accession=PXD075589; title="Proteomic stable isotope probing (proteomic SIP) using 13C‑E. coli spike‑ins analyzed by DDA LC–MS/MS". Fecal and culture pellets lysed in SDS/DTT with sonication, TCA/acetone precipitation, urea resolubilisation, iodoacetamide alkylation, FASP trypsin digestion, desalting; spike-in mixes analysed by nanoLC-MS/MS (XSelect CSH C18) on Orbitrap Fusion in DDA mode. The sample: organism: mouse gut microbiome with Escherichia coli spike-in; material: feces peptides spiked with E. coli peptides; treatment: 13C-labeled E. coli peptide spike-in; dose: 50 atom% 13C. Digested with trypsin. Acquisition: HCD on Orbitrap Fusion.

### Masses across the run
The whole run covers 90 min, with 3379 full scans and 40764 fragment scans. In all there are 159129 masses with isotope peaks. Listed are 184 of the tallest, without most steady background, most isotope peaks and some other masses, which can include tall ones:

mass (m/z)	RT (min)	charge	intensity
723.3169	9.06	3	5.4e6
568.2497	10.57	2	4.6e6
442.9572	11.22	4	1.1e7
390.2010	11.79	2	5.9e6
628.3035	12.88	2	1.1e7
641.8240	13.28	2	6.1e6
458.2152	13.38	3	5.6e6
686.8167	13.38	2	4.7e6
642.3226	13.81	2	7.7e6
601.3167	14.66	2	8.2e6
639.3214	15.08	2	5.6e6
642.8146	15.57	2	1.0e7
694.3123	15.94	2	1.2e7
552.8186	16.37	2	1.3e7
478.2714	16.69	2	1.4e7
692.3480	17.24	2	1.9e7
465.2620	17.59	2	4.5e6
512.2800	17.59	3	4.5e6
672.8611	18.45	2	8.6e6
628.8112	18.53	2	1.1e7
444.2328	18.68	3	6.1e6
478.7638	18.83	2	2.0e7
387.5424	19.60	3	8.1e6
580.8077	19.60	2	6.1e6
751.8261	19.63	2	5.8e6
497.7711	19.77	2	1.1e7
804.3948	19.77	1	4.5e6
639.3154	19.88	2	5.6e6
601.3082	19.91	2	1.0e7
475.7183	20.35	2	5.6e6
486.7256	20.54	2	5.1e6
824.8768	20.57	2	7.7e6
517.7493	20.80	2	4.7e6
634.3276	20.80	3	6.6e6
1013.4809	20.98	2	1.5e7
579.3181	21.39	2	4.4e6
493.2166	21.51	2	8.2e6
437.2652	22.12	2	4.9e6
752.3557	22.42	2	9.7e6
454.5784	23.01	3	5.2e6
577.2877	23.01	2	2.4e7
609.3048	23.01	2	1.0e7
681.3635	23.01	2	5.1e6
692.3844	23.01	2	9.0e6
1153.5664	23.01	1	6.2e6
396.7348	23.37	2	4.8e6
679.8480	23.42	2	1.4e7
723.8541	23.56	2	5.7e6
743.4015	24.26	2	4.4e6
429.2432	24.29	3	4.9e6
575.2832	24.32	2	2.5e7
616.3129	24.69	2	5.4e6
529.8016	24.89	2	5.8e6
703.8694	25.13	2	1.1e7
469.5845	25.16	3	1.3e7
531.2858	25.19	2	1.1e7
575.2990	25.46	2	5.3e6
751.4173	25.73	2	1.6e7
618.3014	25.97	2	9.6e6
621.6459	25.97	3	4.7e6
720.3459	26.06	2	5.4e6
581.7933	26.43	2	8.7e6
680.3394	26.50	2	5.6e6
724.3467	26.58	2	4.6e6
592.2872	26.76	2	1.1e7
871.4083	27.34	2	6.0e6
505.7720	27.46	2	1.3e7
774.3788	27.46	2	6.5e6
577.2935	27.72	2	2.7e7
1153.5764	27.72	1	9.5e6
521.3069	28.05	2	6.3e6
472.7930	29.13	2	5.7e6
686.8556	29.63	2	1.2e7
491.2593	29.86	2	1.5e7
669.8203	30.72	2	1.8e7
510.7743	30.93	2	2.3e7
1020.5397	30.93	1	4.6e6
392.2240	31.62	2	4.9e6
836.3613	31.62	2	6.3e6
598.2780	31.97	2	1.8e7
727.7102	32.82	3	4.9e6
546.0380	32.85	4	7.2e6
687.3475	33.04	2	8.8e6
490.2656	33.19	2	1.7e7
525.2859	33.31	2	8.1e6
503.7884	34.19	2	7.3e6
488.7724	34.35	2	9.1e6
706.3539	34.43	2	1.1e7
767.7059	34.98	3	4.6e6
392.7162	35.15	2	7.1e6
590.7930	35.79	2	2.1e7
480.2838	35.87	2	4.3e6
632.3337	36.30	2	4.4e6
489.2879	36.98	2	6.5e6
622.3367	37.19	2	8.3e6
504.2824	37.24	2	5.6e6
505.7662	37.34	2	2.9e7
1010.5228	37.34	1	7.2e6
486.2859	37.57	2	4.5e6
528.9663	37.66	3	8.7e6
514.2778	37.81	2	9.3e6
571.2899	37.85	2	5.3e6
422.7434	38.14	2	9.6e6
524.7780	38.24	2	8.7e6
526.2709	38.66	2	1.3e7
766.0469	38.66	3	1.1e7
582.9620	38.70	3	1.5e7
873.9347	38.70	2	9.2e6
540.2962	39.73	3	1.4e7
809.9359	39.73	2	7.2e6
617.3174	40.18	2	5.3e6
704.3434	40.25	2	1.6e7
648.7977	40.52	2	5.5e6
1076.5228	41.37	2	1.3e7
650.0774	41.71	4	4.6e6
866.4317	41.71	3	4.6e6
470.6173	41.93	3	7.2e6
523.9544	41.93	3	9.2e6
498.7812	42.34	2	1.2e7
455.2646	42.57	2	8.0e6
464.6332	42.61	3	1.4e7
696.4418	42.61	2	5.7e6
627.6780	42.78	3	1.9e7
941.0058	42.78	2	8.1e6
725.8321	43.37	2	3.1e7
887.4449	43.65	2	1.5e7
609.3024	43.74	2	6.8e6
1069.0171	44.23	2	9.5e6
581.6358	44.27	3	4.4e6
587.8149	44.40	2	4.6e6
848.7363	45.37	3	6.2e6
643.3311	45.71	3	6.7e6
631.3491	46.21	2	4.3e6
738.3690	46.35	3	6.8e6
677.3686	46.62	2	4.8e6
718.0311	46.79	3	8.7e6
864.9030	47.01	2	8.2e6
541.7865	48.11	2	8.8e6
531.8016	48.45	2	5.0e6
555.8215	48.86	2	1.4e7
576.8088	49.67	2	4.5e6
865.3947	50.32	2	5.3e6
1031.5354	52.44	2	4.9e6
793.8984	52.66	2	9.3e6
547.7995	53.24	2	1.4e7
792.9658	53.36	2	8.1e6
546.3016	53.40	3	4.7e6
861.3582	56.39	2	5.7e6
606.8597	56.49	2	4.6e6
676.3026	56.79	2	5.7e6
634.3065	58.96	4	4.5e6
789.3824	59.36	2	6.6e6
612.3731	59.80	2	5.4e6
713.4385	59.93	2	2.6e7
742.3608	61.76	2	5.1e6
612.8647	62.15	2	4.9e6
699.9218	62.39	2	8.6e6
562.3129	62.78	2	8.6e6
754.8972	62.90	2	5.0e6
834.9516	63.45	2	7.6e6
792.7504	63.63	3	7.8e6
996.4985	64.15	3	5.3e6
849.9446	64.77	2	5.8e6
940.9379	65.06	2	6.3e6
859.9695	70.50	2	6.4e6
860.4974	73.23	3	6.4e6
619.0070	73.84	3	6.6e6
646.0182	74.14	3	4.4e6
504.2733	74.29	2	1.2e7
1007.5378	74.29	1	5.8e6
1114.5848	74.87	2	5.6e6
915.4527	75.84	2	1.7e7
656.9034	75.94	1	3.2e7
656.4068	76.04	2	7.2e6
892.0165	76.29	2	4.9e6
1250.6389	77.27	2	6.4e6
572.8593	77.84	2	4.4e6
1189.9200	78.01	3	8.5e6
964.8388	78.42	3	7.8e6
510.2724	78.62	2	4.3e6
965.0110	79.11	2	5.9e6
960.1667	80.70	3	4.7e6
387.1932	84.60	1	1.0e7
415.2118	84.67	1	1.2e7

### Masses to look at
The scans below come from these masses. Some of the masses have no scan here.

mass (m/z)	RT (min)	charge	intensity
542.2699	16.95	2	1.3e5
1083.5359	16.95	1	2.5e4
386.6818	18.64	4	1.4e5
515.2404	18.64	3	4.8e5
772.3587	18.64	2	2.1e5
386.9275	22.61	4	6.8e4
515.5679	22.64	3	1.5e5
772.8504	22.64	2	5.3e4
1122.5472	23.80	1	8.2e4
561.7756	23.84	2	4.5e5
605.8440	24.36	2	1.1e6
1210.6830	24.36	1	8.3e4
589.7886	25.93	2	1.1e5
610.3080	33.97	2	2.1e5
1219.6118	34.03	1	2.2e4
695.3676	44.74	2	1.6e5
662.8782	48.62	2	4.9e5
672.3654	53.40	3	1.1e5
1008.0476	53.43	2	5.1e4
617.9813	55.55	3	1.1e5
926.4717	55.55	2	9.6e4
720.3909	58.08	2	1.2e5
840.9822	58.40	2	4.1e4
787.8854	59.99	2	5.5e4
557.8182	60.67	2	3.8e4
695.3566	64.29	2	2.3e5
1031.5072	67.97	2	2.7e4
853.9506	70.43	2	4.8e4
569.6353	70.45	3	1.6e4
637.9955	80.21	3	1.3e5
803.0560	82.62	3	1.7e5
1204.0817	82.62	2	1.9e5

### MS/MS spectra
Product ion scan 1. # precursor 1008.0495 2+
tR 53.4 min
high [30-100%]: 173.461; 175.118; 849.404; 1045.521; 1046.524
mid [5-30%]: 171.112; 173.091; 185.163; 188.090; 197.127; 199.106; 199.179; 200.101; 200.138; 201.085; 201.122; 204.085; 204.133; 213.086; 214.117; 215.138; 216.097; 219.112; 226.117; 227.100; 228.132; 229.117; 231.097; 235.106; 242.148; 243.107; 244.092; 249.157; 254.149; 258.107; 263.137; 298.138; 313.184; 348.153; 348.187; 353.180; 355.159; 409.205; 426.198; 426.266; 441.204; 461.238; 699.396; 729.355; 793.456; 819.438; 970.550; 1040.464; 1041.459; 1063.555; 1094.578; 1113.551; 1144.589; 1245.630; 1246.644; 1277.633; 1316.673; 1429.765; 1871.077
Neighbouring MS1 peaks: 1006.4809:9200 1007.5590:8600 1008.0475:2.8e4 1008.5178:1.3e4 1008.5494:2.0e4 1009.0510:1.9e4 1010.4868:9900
Peak identities:
* 409.205 = y3
* 849.404 = y8
* 1045.521 = y10
* 1144.589 = y11
* 1245.630 = y12
* 1316.673 = y13
* 1429.765 = y14
* 699.396 = b6
* 970.550 = b9
* 1046.524 = y10 M+1
* 1246.644 = y12 M+1
Peptide call: KTENLLATVPVPAGTNFDK
Reliability: good
Also possible: n/a

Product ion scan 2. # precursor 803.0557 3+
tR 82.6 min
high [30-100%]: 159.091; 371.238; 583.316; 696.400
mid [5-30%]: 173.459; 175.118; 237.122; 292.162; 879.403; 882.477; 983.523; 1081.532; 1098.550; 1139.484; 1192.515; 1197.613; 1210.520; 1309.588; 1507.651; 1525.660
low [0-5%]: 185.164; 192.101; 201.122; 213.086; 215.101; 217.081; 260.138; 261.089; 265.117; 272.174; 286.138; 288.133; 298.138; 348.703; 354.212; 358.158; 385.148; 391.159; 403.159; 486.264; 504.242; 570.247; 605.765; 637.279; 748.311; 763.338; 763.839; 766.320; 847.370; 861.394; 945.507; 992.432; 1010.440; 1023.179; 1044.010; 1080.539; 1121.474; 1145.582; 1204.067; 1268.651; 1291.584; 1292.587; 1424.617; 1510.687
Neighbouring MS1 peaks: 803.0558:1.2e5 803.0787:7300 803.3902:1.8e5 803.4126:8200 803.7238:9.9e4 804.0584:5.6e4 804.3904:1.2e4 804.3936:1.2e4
Peak identities:
* 175.118 = y1
* 371.238 = y3
* 486.264 = y4
* 583.316 = y5
* 292.162 = y5^2+
* 696.400 = y6
* 348.703 = y6^2+
* 882.477 = y7
* 983.523 = y8
* 1098.550 = y9
* 1197.613 = y10
* 1268.651 = y11
* 265.117 = b2
* 637.279 = b6
* 766.320 = b7
* 879.403 = b8
* 1010.440 = b9
* 1139.484 = b10
* 1210.520 = b11
* 1309.588 = b12
* 1424.617 = b13
* 1525.660 = b14
* 354.212 = y3-17
* 1080.539 = y9-18
* 1081.532 = y9-17
* 391.159 = b4-18
* 504.242 = b5-18
* 748.311 = b7-18
* 861.394 = b8-18
* 992.432 = b9-18
* 1121.474 = b10-18
* 1192.515 = b11-18
* 1291.584 = b12-18
* 1507.651 = b14-18
* 237.122 = a2
* 1204.067 = precursor^2+
* 201.122 = int(SI)
* 213.086 = int(PD)
* 215.101 = int(VD)
* 217.081 = int(DT)
* 260.138 = int(TW-28)
* 261.089 = int(ME)
* 286.138 = int(AVD)
* 288.133 = int(TW)
* 358.158 = int(IDE)
* 385.148 = int(DTW-18)
* 403.159 = int(DTW)
* 159.091 = imm W
* 1292.587 = b12-18 M+1
Peptide call: YTGSIDELMEAVDTWIPDPVR
Reliability: firm
Also possible: n/a

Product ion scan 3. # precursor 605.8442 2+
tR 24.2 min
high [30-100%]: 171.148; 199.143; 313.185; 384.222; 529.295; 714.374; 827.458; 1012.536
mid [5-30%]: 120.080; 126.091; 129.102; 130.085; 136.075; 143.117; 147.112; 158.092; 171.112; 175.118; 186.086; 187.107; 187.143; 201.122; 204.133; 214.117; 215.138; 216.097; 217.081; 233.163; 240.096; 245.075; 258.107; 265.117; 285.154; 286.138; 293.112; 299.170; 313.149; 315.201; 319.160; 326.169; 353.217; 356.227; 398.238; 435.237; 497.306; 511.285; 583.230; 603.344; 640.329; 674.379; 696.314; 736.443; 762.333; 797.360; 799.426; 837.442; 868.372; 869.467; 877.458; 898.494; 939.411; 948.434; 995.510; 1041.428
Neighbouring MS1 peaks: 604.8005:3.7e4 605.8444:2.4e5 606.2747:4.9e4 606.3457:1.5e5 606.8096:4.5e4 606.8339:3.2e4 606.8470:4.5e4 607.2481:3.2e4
Peak identities:
* 147.112 = y1
* 204.133 = y2
* 319.160 = y3
* 529.295 = y5
* 714.374 = y7
* 827.458 = y8
* 898.494 = y9
* 1012.536 = y10
* 199.143 = b2
* 313.185 = b3
* 384.222 = b4
* 497.306 = b5
* 129.102 = y1-18
* 130.085 = y1-17
* 187.107 = y2-17
* 511.285 = y5-18
* 640.329 = y6-17
* 995.510 = y10-17
* 171.148 = a2
* 356.227 = a4
* 143.117 = int(LG-28)
* 158.092 = int(NA-28)
* 171.112 = int(LG)
* 186.086 = int(NA)
* 214.117 = int(VN)
* 285.154 = int(VNA)
* 286.138 = int(IDG)
* 299.170 = int(NAL)
* 326.169 = int(PID)
* 398.238 = int(VNAL)
Peptide call: VVNALGQPIDGK
Reliability: firm
Also possible: n/a

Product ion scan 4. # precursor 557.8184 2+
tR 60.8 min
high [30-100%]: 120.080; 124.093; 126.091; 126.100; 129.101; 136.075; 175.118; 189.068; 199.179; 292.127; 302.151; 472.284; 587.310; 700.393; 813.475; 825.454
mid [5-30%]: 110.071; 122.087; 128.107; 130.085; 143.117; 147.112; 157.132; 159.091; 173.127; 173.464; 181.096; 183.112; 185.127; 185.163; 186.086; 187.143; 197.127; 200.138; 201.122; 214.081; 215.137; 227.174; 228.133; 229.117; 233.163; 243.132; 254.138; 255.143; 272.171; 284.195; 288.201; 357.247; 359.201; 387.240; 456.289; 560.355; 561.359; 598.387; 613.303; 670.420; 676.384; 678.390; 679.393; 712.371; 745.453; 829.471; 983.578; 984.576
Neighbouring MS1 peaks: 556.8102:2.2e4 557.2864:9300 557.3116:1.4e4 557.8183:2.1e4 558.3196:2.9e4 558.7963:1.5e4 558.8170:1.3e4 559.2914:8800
Peak identities:
* 175.118 = y1
* 272.171 = y2
* 359.201 = y3
* 472.284 = y4
* 587.310 = y5
* 700.393 = y6
* 813.475 = y7
* 983.578 = y9
* 189.068 = b2
* 302.151 = b3
* 255.143 = y2-17
* 825.454 = b8-18
* 284.195 = int(GLI)
Peptide call: MGLILDLSPR
Reliability: firm
Also possible: n/a

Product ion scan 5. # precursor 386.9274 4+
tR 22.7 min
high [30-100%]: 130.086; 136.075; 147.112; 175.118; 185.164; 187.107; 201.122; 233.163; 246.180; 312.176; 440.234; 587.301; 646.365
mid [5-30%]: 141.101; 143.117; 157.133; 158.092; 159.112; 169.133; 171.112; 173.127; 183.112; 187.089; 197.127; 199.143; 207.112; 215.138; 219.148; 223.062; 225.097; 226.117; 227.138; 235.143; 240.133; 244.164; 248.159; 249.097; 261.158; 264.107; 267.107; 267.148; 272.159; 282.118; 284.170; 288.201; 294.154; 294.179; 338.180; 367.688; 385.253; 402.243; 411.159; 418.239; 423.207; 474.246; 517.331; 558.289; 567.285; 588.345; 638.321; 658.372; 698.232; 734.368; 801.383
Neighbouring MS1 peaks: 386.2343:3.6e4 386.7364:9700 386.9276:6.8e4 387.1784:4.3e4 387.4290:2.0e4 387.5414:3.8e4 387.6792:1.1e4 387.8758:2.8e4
Peak identities:
* 175.118 = y1
* 312.176 = y2
* 440.234 = y3
* 587.301 = y4
* 294.154 = y4^2+
* 734.368 = y5
* 367.688 = y5^2+
* 282.118 = b3
* 411.159 = b4
* 698.232 = b7
* 158.092 = y1-17
* 423.207 = y3-17
* 264.107 = b3-18
Peptide call: GSHEN[Deamidated]GDIFFQHR
Reliability: good
Also possible: n/a

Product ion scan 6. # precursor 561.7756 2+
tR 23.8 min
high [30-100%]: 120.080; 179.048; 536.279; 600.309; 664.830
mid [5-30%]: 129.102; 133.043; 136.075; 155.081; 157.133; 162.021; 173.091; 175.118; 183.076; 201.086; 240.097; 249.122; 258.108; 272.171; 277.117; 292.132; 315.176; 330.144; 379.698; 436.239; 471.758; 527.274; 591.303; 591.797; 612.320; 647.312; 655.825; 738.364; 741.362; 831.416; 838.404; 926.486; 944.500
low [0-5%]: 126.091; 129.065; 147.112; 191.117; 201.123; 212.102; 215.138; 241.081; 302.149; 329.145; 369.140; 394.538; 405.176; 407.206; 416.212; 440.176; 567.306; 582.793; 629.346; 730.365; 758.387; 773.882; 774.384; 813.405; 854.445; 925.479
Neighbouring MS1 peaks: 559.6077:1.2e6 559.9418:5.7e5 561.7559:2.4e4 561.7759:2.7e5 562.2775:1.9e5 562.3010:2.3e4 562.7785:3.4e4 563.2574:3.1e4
Peak identities:
* 179.048 = y1
* 292.132 = y2
* 567.306 = b5
* 730.365 = b6
* 831.416 = b7
* 416.212 = b7^2+
* 944.500 = b8
* 813.405 = b7-18
* 407.206 = b7-18^2+
* 926.486 = b8-18
* 133.043 = imm C(cam)
* 136.075 = imm Y
Peptide call: KGHLMYTLC[Carbamidomethyl]
Reliability: good
Also possible: n/a

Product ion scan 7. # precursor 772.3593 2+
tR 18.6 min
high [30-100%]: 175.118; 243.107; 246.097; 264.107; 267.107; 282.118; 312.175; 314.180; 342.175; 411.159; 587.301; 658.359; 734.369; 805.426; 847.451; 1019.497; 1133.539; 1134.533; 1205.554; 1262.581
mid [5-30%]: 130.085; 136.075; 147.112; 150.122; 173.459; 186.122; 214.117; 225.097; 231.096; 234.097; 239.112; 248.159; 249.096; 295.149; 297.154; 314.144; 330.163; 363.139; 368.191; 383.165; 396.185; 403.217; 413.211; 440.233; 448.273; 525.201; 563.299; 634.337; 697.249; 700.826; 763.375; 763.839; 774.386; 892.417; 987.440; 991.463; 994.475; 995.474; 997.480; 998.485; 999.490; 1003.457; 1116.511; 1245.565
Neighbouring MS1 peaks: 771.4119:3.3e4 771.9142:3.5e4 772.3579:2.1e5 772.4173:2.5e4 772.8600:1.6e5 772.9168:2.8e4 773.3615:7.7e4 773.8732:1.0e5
Relative to scan 5, the neutral mass is about 0.98 Da lighter. Recurring here: scan 5's b3, b4, y1, y2, y3, y4 and y5. Moved by the same mass: that scan's b7 to 697.249.
Peak identities:
* 175.118 = y1
* 312.175 = y2
* 440.233 = y3
* 587.301 = y4
* 734.369 = y5
* 847.451 = y6
* 1019.497 = y8
* 1133.539 = y9
* 1262.581 = y10
* 282.118 = b3
* 411.159 = b4
* 525.201 = b5
* 697.249 = b7
* 295.149 = y2-17
* 1116.511 = y9-17
* 1245.565 = y10-17
* 264.107 = b3-18
* 383.165 = a4
* 763.839 = precursor-17^2+
* 225.097 = int(SH)
* 239.112 = int(HE-28)
* 249.096 = int(HE-18)
* 267.107 = int(HE)
* 1134.533 = y9 M+1
Peptide call: GSHENGDIFFQHR
Reliability: firm
Also possible: n/a

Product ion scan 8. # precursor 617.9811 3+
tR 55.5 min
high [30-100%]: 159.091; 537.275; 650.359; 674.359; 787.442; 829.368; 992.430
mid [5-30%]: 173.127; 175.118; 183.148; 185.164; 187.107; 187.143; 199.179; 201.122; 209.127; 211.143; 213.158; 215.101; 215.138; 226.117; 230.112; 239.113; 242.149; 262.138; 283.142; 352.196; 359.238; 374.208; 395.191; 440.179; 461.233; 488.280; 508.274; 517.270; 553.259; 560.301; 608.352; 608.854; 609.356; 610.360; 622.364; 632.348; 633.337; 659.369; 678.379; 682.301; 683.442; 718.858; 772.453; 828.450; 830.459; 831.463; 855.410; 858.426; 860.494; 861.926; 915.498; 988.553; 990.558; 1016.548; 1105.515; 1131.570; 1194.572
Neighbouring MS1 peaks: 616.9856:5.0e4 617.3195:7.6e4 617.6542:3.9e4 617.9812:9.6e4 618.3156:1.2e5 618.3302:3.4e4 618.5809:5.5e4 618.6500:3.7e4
Peak identities:
* 262.138 = y2
* 553.259 = y4
* 682.301 = y5
* 829.368 = y6
* 992.430 = y7
* 1105.515 = y8
* 239.113 = b2
* 352.196 = b3
* 537.275 = b5
* 650.359 = b6
* 374.208 = b7^2+
* 860.494 = b8
* 632.348 = b6-18
* 633.337 = b6-17
* 622.364 = a6
* 440.179 = int(YFE)
Peptide call: THLANLPIYFEYQDK
Reliability: firm
Also possible: n/a

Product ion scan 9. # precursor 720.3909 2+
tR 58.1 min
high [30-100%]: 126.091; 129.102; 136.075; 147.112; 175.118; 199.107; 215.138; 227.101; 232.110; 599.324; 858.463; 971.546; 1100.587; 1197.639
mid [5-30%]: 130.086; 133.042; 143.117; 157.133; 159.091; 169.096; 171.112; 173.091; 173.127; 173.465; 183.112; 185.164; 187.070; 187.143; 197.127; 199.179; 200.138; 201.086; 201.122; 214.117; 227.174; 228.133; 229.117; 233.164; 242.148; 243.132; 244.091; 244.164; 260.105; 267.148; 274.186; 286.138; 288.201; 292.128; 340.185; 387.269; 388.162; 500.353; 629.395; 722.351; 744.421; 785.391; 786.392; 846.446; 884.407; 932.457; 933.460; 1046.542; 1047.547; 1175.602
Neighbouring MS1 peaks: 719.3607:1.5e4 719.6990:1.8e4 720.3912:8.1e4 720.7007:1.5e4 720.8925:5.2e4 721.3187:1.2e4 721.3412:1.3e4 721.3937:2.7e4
Peak identities:
* 175.118 = y1
* 274.186 = y2
* 387.269 = y3
* 500.353 = y4
* 629.395 = y5
* 744.421 = y6
* 858.463 = y7
* 971.546 = y8
* 1100.587 = y9
* 1197.639 = y10
* 599.324 = y10^2+
* 243.132 = b2
* 340.185 = b3
* 215.138 = a2
Peptide call: ELPEINDELIVR
Reliability: firm
Also possible: n/a

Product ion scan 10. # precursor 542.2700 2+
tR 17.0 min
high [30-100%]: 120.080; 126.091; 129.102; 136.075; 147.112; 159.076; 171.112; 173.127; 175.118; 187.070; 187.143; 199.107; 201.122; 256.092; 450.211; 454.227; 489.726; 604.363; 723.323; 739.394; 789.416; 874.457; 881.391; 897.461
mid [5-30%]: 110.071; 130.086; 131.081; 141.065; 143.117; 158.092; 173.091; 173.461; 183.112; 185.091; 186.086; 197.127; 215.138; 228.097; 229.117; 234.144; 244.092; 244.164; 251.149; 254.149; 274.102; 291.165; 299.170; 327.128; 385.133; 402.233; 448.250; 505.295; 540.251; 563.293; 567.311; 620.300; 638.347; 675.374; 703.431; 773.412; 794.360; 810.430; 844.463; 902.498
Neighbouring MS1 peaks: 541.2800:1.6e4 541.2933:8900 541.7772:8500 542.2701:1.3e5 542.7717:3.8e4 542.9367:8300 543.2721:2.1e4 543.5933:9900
Peak identities:
* 147.112 = y1
* 234.144 = y2
* 291.165 = y3
* 454.227 = y4
* 567.311 = y5
* 638.347 = y6
* 739.394 = y7
* 810.430 = y8
* 897.461 = y9
* 187.070 = b2
* 274.102 = b3
* 129.102 = y1-18
* 130.086 = y1-17
* 256.092 = b3-18
* 327.128 = b4-18
* 159.076 = a2
* 136.075 = imm Y
Peptide call: DASATAIYGSK
Reliability: firm
Also possible: n/a

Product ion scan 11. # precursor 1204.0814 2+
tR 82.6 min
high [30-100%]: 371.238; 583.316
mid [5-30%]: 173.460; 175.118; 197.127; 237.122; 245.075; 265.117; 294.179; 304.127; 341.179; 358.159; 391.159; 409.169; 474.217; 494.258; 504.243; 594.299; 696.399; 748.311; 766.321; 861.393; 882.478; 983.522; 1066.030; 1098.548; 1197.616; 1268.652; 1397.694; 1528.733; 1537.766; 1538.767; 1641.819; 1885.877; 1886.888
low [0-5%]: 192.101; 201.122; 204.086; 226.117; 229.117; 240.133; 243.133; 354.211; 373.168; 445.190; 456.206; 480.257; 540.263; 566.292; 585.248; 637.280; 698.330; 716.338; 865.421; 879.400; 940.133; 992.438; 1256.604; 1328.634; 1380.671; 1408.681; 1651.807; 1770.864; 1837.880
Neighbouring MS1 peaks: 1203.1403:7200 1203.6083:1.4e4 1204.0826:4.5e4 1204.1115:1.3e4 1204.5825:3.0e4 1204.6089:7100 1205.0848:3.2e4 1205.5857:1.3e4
The same neutral mass as scan 2, at another charge and at about the same time. Recurring here: scan 2's y3, y5, y6, y7, y8, y9, y10 and y11.
Peak identities:
* 175.118 = y1
* 371.238 = y3
* 583.316 = y5
* 696.399 = y6
* 882.478 = y7
* 983.522 = y8
* 1098.548 = y9
* 1197.616 = y10
* 1268.652 = y11
* 1397.694 = y12
* 1528.733 = y13
* 1641.819 = y14
* 1770.864 = y15
* 1885.877 = y16
* 265.117 = b2
* 409.169 = b4
* 637.280 = b6
* 766.321 = b7
* 879.400 = b8
* 354.211 = y3-17
* 566.292 = y5-17
* 1380.671 = y12-17
* 304.127 = b3-18
* 391.159 = b4-18
* 504.243 = b5-18
* 748.311 = b7-18
* 861.393 = b8-18
* 992.438 = b9-18
* 237.122 = a2
* 197.127 = int(PV)
* 201.122 = int(SI)
* 229.117 = int(ID)
* 243.133 = int(EL)
* 245.075 = int(DE)
* 358.159 = int(IDE)
* 373.168 = int(GSID)
* 445.190 = int(SIDE)
* 1886.888 = y16 M+1
Peptide call: YTGSIDELMEAVDTWIPDPVR
Reliability: firm
Also possible: n/a

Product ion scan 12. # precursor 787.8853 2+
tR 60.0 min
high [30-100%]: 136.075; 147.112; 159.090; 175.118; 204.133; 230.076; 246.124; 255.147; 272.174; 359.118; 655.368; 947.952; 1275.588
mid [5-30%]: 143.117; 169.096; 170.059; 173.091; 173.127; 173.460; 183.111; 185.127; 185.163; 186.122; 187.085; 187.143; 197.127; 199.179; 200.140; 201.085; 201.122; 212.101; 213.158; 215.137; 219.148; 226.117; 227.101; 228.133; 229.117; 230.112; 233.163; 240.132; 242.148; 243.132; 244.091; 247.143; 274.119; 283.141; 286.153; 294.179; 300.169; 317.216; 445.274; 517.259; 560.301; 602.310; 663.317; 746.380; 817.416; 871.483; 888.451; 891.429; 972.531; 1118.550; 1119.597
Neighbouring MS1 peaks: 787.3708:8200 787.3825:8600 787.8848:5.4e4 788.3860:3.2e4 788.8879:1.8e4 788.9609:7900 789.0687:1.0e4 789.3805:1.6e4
Peak identities:
* 147.112 = y1
* 204.133 = y2
* 317.216 = y3
* 445.274 = y4
* 560.301 = y5
* 746.380 = y6
* 817.416 = y7
* 888.451 = y8
* 1275.588 = y12
* 300.169 = b2
* 186.122 = y2-18
* 272.174 = a2
* 159.090 = imm W
Peptide call: WLGDNTAAWDQLGK
Reliability: firm
Also possible: n/a

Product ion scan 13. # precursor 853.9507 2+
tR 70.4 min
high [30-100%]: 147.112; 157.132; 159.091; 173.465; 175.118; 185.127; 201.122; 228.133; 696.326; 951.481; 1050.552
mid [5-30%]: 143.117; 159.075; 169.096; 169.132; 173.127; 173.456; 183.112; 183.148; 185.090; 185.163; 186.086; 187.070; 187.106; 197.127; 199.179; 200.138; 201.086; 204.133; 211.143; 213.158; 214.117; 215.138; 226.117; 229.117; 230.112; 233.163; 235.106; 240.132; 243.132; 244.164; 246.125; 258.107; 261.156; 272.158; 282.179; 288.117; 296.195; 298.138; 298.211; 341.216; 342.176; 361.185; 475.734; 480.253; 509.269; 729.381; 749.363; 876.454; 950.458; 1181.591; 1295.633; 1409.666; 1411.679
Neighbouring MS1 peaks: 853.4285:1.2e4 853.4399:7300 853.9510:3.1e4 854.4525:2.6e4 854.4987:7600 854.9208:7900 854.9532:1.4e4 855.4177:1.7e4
Peak identities:
* 175.118 = y1
* 480.253 = y4
* 696.326 = y6
* 951.481 = y9
* 1050.552 = y10
* 1181.591 = y11
* 1295.633 = y12
* 1409.666 = y13
* 185.127 = b2
* 298.211 = b3
* 509.269 = b5-17
* 157.132 = a2
* 341.216 = int(LLN)
* 342.176 = int(LNN)
Peptide call: ALLNNMVVGVSEGFTR
Reliability: firm
Also possible: n/a

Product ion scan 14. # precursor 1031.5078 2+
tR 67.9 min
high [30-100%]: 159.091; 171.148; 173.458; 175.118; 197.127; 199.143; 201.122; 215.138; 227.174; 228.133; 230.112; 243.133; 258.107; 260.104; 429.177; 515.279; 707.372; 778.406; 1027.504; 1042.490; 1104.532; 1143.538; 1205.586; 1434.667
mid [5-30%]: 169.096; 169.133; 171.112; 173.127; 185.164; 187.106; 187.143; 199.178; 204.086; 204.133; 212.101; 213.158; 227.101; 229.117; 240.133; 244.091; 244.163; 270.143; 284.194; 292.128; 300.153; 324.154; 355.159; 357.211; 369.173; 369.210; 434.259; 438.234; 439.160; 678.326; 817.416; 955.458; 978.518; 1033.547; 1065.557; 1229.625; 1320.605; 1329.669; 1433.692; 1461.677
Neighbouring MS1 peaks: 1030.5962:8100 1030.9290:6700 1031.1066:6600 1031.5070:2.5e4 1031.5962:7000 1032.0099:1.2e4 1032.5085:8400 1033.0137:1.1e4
Peak identities: no assignments
Peptide call: not identified

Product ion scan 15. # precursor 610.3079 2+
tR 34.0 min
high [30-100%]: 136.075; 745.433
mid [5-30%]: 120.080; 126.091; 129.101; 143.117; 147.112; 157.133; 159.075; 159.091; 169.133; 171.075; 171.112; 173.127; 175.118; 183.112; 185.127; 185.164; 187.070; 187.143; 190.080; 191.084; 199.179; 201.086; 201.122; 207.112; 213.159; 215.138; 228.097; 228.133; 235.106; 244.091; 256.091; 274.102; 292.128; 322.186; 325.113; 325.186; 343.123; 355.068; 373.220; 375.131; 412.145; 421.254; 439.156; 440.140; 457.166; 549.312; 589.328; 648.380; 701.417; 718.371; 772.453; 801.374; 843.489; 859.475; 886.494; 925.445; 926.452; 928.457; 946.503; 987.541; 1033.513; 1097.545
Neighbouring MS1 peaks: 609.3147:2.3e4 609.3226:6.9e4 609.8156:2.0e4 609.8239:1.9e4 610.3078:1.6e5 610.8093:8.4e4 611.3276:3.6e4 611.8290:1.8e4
Peak identities:
* 175.118 = y1
* 322.186 = y2
* 421.254 = y3
* 549.312 = y4
* 648.380 = y5
* 745.433 = y6
* 373.220 = y6^2+
* 859.475 = y7
* 946.503 = y8
* 274.102 = b3
* 256.091 = b3-18
* 343.123 = b4-18
* 457.166 = b5-18
* 325.186 = int(PVQ)
* 120.080 = imm F
Peptide call: DGTSNPVQVFR
Reliability: firm
Also possible: n/a

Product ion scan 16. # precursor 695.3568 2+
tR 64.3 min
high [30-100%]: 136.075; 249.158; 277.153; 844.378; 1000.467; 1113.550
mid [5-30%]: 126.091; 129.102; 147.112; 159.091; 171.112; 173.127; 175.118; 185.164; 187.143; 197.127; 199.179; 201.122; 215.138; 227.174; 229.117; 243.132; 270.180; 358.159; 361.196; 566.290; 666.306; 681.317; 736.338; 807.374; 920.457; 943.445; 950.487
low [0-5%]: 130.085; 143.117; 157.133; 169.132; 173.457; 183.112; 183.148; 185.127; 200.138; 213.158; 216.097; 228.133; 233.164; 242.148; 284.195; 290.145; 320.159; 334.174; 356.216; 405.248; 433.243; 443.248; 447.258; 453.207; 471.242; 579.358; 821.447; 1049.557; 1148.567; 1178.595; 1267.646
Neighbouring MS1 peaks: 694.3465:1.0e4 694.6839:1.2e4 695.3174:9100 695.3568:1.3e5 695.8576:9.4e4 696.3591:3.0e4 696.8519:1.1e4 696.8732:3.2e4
Peak identities:
* 175.118 = y1
* 290.145 = y2
* 453.207 = y3
* 566.290 = y4
* 681.317 = y5
* 844.378 = y6
* 943.445 = y7
* 1000.467 = y8
* 1113.550 = y9
* 277.153 = b2
* 447.258 = b4
* 249.158 = a2
* 143.117 = int(LG-28)
* 171.112 = int(LG)
* 199.179 = int(IL-28)
* 201.122 = int(DL-28)
* 227.174 = int(IL)
* 229.117 = int(DL)
* 270.180 = int(LGV)
* 284.195 = int(ILG)
* 320.159 = int(GVY)
* 433.243 = int(LGVY)
* 136.075 = imm Y
Peptide call: YILGVYDLYDR
Reliability: firm
Also possible: n/a

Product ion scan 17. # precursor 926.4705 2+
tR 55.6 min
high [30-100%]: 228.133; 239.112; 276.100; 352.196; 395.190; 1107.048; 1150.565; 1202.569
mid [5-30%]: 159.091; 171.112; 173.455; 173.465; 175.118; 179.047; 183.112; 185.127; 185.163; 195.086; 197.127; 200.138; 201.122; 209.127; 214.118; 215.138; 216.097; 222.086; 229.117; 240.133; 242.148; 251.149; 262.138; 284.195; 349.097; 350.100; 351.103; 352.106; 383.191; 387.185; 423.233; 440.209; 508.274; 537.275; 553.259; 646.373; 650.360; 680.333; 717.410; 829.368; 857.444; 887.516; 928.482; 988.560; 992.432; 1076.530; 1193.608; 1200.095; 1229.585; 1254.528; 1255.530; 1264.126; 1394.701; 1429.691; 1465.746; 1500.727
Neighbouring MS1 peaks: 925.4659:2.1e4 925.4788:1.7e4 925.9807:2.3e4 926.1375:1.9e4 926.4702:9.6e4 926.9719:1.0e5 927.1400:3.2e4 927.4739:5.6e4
Same neutral mass as scan 8, in a different charge state and at about the same time. The peaks in common include scan 8's b2, b3, b5, b6, y2, y4, y6 and y7.
Peak identities:
* 262.138 = y2
* 553.259 = y4
* 829.368 = y6
* 992.432 = y7
* 1202.569 = y9
* 1429.691 = y11
* 1500.727 = y12
* 239.112 = b2
* 352.196 = b3
* 423.233 = b4
* 537.275 = b5
* 650.360 = b6
Peptide call: THLANLPIYFEYQDK
Reliability: firm
Also possible: n/a

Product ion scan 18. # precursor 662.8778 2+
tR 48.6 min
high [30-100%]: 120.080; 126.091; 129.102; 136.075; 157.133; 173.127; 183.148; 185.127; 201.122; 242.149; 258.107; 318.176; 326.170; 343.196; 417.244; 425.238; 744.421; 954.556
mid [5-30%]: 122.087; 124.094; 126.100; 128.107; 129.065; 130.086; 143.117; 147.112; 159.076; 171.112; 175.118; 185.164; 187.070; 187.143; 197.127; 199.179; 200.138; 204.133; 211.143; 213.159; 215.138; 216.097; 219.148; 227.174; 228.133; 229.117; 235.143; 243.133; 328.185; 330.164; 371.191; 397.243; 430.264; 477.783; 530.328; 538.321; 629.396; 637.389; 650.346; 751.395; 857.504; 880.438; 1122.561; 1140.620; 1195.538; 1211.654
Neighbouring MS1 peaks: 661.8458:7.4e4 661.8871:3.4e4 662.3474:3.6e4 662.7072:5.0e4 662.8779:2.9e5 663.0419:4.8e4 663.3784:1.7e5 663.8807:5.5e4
Peak identities:
* 147.112 = y1
* 204.133 = y2
* 318.176 = y3
* 417.244 = y4
* 530.328 = y5
* 629.396 = y6
* 744.421 = y7
* 857.504 = y8
* 954.556 = y9
* 477.783 = y9^2+
* 1140.620 = y11
* 1211.654 = y12
* 185.127 = b2
* 242.149 = b3
* 371.191 = b4
* 129.102 = y1-18
* 130.086 = y1-17
* 157.133 = a2
* 343.196 = a4
* 258.107 = int(AGE)
* 326.170 = int(PID)
* 328.185 = int(IDV)
* 425.238 = int(PIDV)
* 538.321 = int(PIDVL)
* 637.389 = int(PIDVLV)
Peptide call: LAGEPIDVLVNGK
Reliability: firm
Also possible: n/a

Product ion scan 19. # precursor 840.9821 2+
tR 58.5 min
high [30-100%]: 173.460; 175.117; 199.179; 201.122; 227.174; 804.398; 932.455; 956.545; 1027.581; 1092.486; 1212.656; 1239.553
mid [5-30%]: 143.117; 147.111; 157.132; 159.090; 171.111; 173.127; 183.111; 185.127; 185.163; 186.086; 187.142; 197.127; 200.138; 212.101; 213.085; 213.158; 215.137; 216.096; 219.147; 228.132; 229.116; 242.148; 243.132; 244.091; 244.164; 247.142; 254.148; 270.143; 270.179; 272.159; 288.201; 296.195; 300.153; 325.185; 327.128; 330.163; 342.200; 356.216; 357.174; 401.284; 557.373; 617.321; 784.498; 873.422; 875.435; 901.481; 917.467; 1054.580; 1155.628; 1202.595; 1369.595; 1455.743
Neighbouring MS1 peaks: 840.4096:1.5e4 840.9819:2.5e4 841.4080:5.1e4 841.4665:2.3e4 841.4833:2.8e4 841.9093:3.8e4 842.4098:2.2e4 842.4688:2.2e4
Peak identities:
* 147.111 = y1
* 617.321 = y5
* 1054.580 = y9
* 1155.628 = y10
* 1212.656 = y11
* 227.174 = b2
* 356.216 = b3
* 199.179 = a2
Peptide call: LLELGTPNIIVQNEK
Reliability: firm
Also possible: n/a
Probably mixed in: ILDQGQAGDNVGLLLR (2+, m/z 841.47): y1 175.117, y2 288.201, b3 342.200, y3 401.284, y7 784.498, y9 956.545, y10 1027.581, y14 1455.743

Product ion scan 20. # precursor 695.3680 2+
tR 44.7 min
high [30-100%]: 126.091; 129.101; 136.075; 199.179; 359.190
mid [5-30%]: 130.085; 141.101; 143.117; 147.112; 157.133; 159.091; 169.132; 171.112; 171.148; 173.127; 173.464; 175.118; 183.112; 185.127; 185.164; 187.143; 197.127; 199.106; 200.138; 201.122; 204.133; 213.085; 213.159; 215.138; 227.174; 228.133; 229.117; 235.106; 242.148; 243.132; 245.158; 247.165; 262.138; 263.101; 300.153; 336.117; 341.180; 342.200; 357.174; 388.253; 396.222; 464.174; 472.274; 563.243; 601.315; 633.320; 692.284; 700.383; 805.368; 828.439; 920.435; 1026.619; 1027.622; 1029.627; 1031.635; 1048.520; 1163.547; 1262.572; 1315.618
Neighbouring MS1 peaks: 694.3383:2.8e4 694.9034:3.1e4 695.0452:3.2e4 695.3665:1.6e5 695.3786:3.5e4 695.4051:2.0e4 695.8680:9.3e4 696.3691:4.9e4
Peak identities:
* 147.112 = y1
* 262.138 = y2
* 359.190 = y3
* 472.274 = y4
* 601.315 = y5
* 700.383 = y6
* 828.439 = y7
* 1048.520 = y9
* 1163.547 = y10
* 227.174 = b2
* 342.200 = b3
* 129.101 = y1-18
* 130.085 = y1-17
* 341.180 = y3-18
* 199.179 = a2
* 336.117 = int(DGY)
* 357.174 = int(QVE)
* 464.174 = int(DGYQ)
* 136.075 = imm Y
Peptide call: IIDGYQVEIPDK
Reliability: firm
Also possible: n/a

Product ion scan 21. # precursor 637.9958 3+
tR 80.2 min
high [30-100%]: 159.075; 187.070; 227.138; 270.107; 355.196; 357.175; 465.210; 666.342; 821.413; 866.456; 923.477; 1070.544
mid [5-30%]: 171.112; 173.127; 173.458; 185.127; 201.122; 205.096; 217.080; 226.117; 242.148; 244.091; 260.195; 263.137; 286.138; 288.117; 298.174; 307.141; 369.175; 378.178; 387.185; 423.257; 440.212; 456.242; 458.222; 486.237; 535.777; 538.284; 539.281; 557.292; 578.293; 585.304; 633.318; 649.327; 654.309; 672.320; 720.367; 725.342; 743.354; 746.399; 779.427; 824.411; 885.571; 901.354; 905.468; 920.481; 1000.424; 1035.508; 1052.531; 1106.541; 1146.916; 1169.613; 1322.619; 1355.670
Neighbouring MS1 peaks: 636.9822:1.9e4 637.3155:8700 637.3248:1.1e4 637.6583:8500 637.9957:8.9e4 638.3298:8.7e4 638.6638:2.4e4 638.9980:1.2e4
Peak identities:
* 901.354 = y7
* 1000.424 = y8
* 226.117 = b3-18
* 779.427 = b10-18
Peptide call: GSVAAVVAAALVSYEEMDK isolated at M+2
Reliability: tentative
Also possible: n/a

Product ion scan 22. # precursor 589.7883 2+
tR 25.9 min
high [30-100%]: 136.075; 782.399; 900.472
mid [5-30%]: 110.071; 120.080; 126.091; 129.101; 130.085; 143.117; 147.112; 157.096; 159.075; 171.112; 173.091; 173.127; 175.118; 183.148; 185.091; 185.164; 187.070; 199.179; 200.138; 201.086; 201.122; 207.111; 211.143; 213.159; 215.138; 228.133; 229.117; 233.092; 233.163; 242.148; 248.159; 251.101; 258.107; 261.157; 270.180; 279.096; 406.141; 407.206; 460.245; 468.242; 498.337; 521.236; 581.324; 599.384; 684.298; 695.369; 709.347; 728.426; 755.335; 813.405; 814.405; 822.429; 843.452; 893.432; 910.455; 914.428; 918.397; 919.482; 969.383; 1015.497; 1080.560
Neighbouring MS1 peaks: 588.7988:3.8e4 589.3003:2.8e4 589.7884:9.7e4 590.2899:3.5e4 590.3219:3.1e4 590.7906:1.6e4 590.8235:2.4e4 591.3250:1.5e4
Peak identities:
* 175.118 = y1
* 498.337 = y4
* 599.384 = y5
* 728.426 = y6
* 843.452 = y7
* 900.472 = y8
* 1015.497 = y9
* 279.096 = b2
* 251.101 = a2
* 136.075 = imm Y
Peptide call: YDGDETPIIR
Reliability: firm
Also possible: n/a

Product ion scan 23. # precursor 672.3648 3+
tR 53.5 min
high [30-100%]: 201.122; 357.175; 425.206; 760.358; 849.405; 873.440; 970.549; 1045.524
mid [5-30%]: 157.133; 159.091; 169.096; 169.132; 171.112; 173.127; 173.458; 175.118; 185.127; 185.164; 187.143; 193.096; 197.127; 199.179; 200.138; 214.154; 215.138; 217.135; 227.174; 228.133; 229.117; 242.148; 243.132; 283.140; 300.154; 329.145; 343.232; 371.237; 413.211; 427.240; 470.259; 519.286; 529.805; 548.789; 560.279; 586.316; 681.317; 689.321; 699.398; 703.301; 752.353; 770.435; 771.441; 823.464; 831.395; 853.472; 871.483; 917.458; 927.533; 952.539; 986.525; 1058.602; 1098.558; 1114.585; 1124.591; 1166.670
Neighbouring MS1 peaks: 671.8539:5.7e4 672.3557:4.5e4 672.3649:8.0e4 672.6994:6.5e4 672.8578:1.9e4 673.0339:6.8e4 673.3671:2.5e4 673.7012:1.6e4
The same neutral mass as scan 1, in a different charge state and at about the same time. Recurring here: scan 1's b6, b9, y8 and y10.
Peak identities:
* 681.317 = y6
* 752.353 = y7
* 849.405 = y8
* 425.206 = y8^2+
* 1045.524 = y10
* 586.316 = b5
* 699.398 = b6
* 770.435 = b7
* 871.483 = b8
* 970.549 = b9
* 1166.670 = b11
* 831.395 = y8-18
* 853.472 = b8-18
* 427.240 = b8-18^2+
* 952.539 = b9-18
Peptide call: KTENLLATVPVPAGTNFDK
Reliability: good
Also possible: n/a
Probably mixed in: DLQILAEFHEK (2+, m/z 671.85): b2 229.117, b3 357.175, y3 413.211, b4 470.259, y4 560.279, y5 689.321, y6 760.358, y7 873.440, y8 986.525, y9 1114.585

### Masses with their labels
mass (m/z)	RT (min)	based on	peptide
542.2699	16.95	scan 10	DASATAIYGSK
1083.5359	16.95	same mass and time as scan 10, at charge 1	DASATAIYGSK
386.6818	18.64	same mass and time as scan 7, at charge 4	GSHENGDIFFQHR
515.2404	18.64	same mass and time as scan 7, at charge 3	GSHENGDIFFQHR
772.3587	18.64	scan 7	GSHENGDIFFQHR
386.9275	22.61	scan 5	GSHEN[Deamidated]GDIFFQHR
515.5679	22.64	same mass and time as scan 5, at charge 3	GSHEN[Deamidated]GDIFFQHR
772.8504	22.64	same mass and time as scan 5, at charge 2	GSHEN[Deamidated]GDIFFQHR
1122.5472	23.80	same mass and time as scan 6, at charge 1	KGHLMYTLC[Carbamidomethyl]
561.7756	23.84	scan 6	KGHLMYTLC[Carbamidomethyl]
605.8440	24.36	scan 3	VVNALGQPIDGK
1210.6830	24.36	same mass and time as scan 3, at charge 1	VVNALGQPIDGK
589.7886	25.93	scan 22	YDGDETPIIR
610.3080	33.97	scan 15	DGTSNPVQVFR
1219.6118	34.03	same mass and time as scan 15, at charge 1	DGTSNPVQVFR
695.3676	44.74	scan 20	IIDGYQVEIPDK
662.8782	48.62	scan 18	LAGEPIDVLVNGK
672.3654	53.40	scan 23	KTENLLATVPVPAGTNFDK
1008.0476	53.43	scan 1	KTENLLATVPVPAGTNFDK
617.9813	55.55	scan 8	THLANLPIYFEYQDK
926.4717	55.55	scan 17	THLANLPIYFEYQDK
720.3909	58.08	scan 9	ELPEINDELIVR
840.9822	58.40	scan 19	LLELGTPNIIVQNEK
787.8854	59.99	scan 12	WLGDNTAAWDQLGK
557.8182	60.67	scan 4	MGLILDLSPR
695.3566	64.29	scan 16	YILGVYDLYDR
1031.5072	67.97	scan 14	no label
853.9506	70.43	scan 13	ALLNNMVVGVSEGFTR
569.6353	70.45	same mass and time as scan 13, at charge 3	ALLNNMVVGVSEGFTR
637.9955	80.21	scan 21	GSVAAVVAAALVSYEEMDK isolated at M+2 (uncertain)
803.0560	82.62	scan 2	YTGSIDELMEAVDTWIPDPVR
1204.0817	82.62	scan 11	YTGSIDELMEAVDTWIPDPVR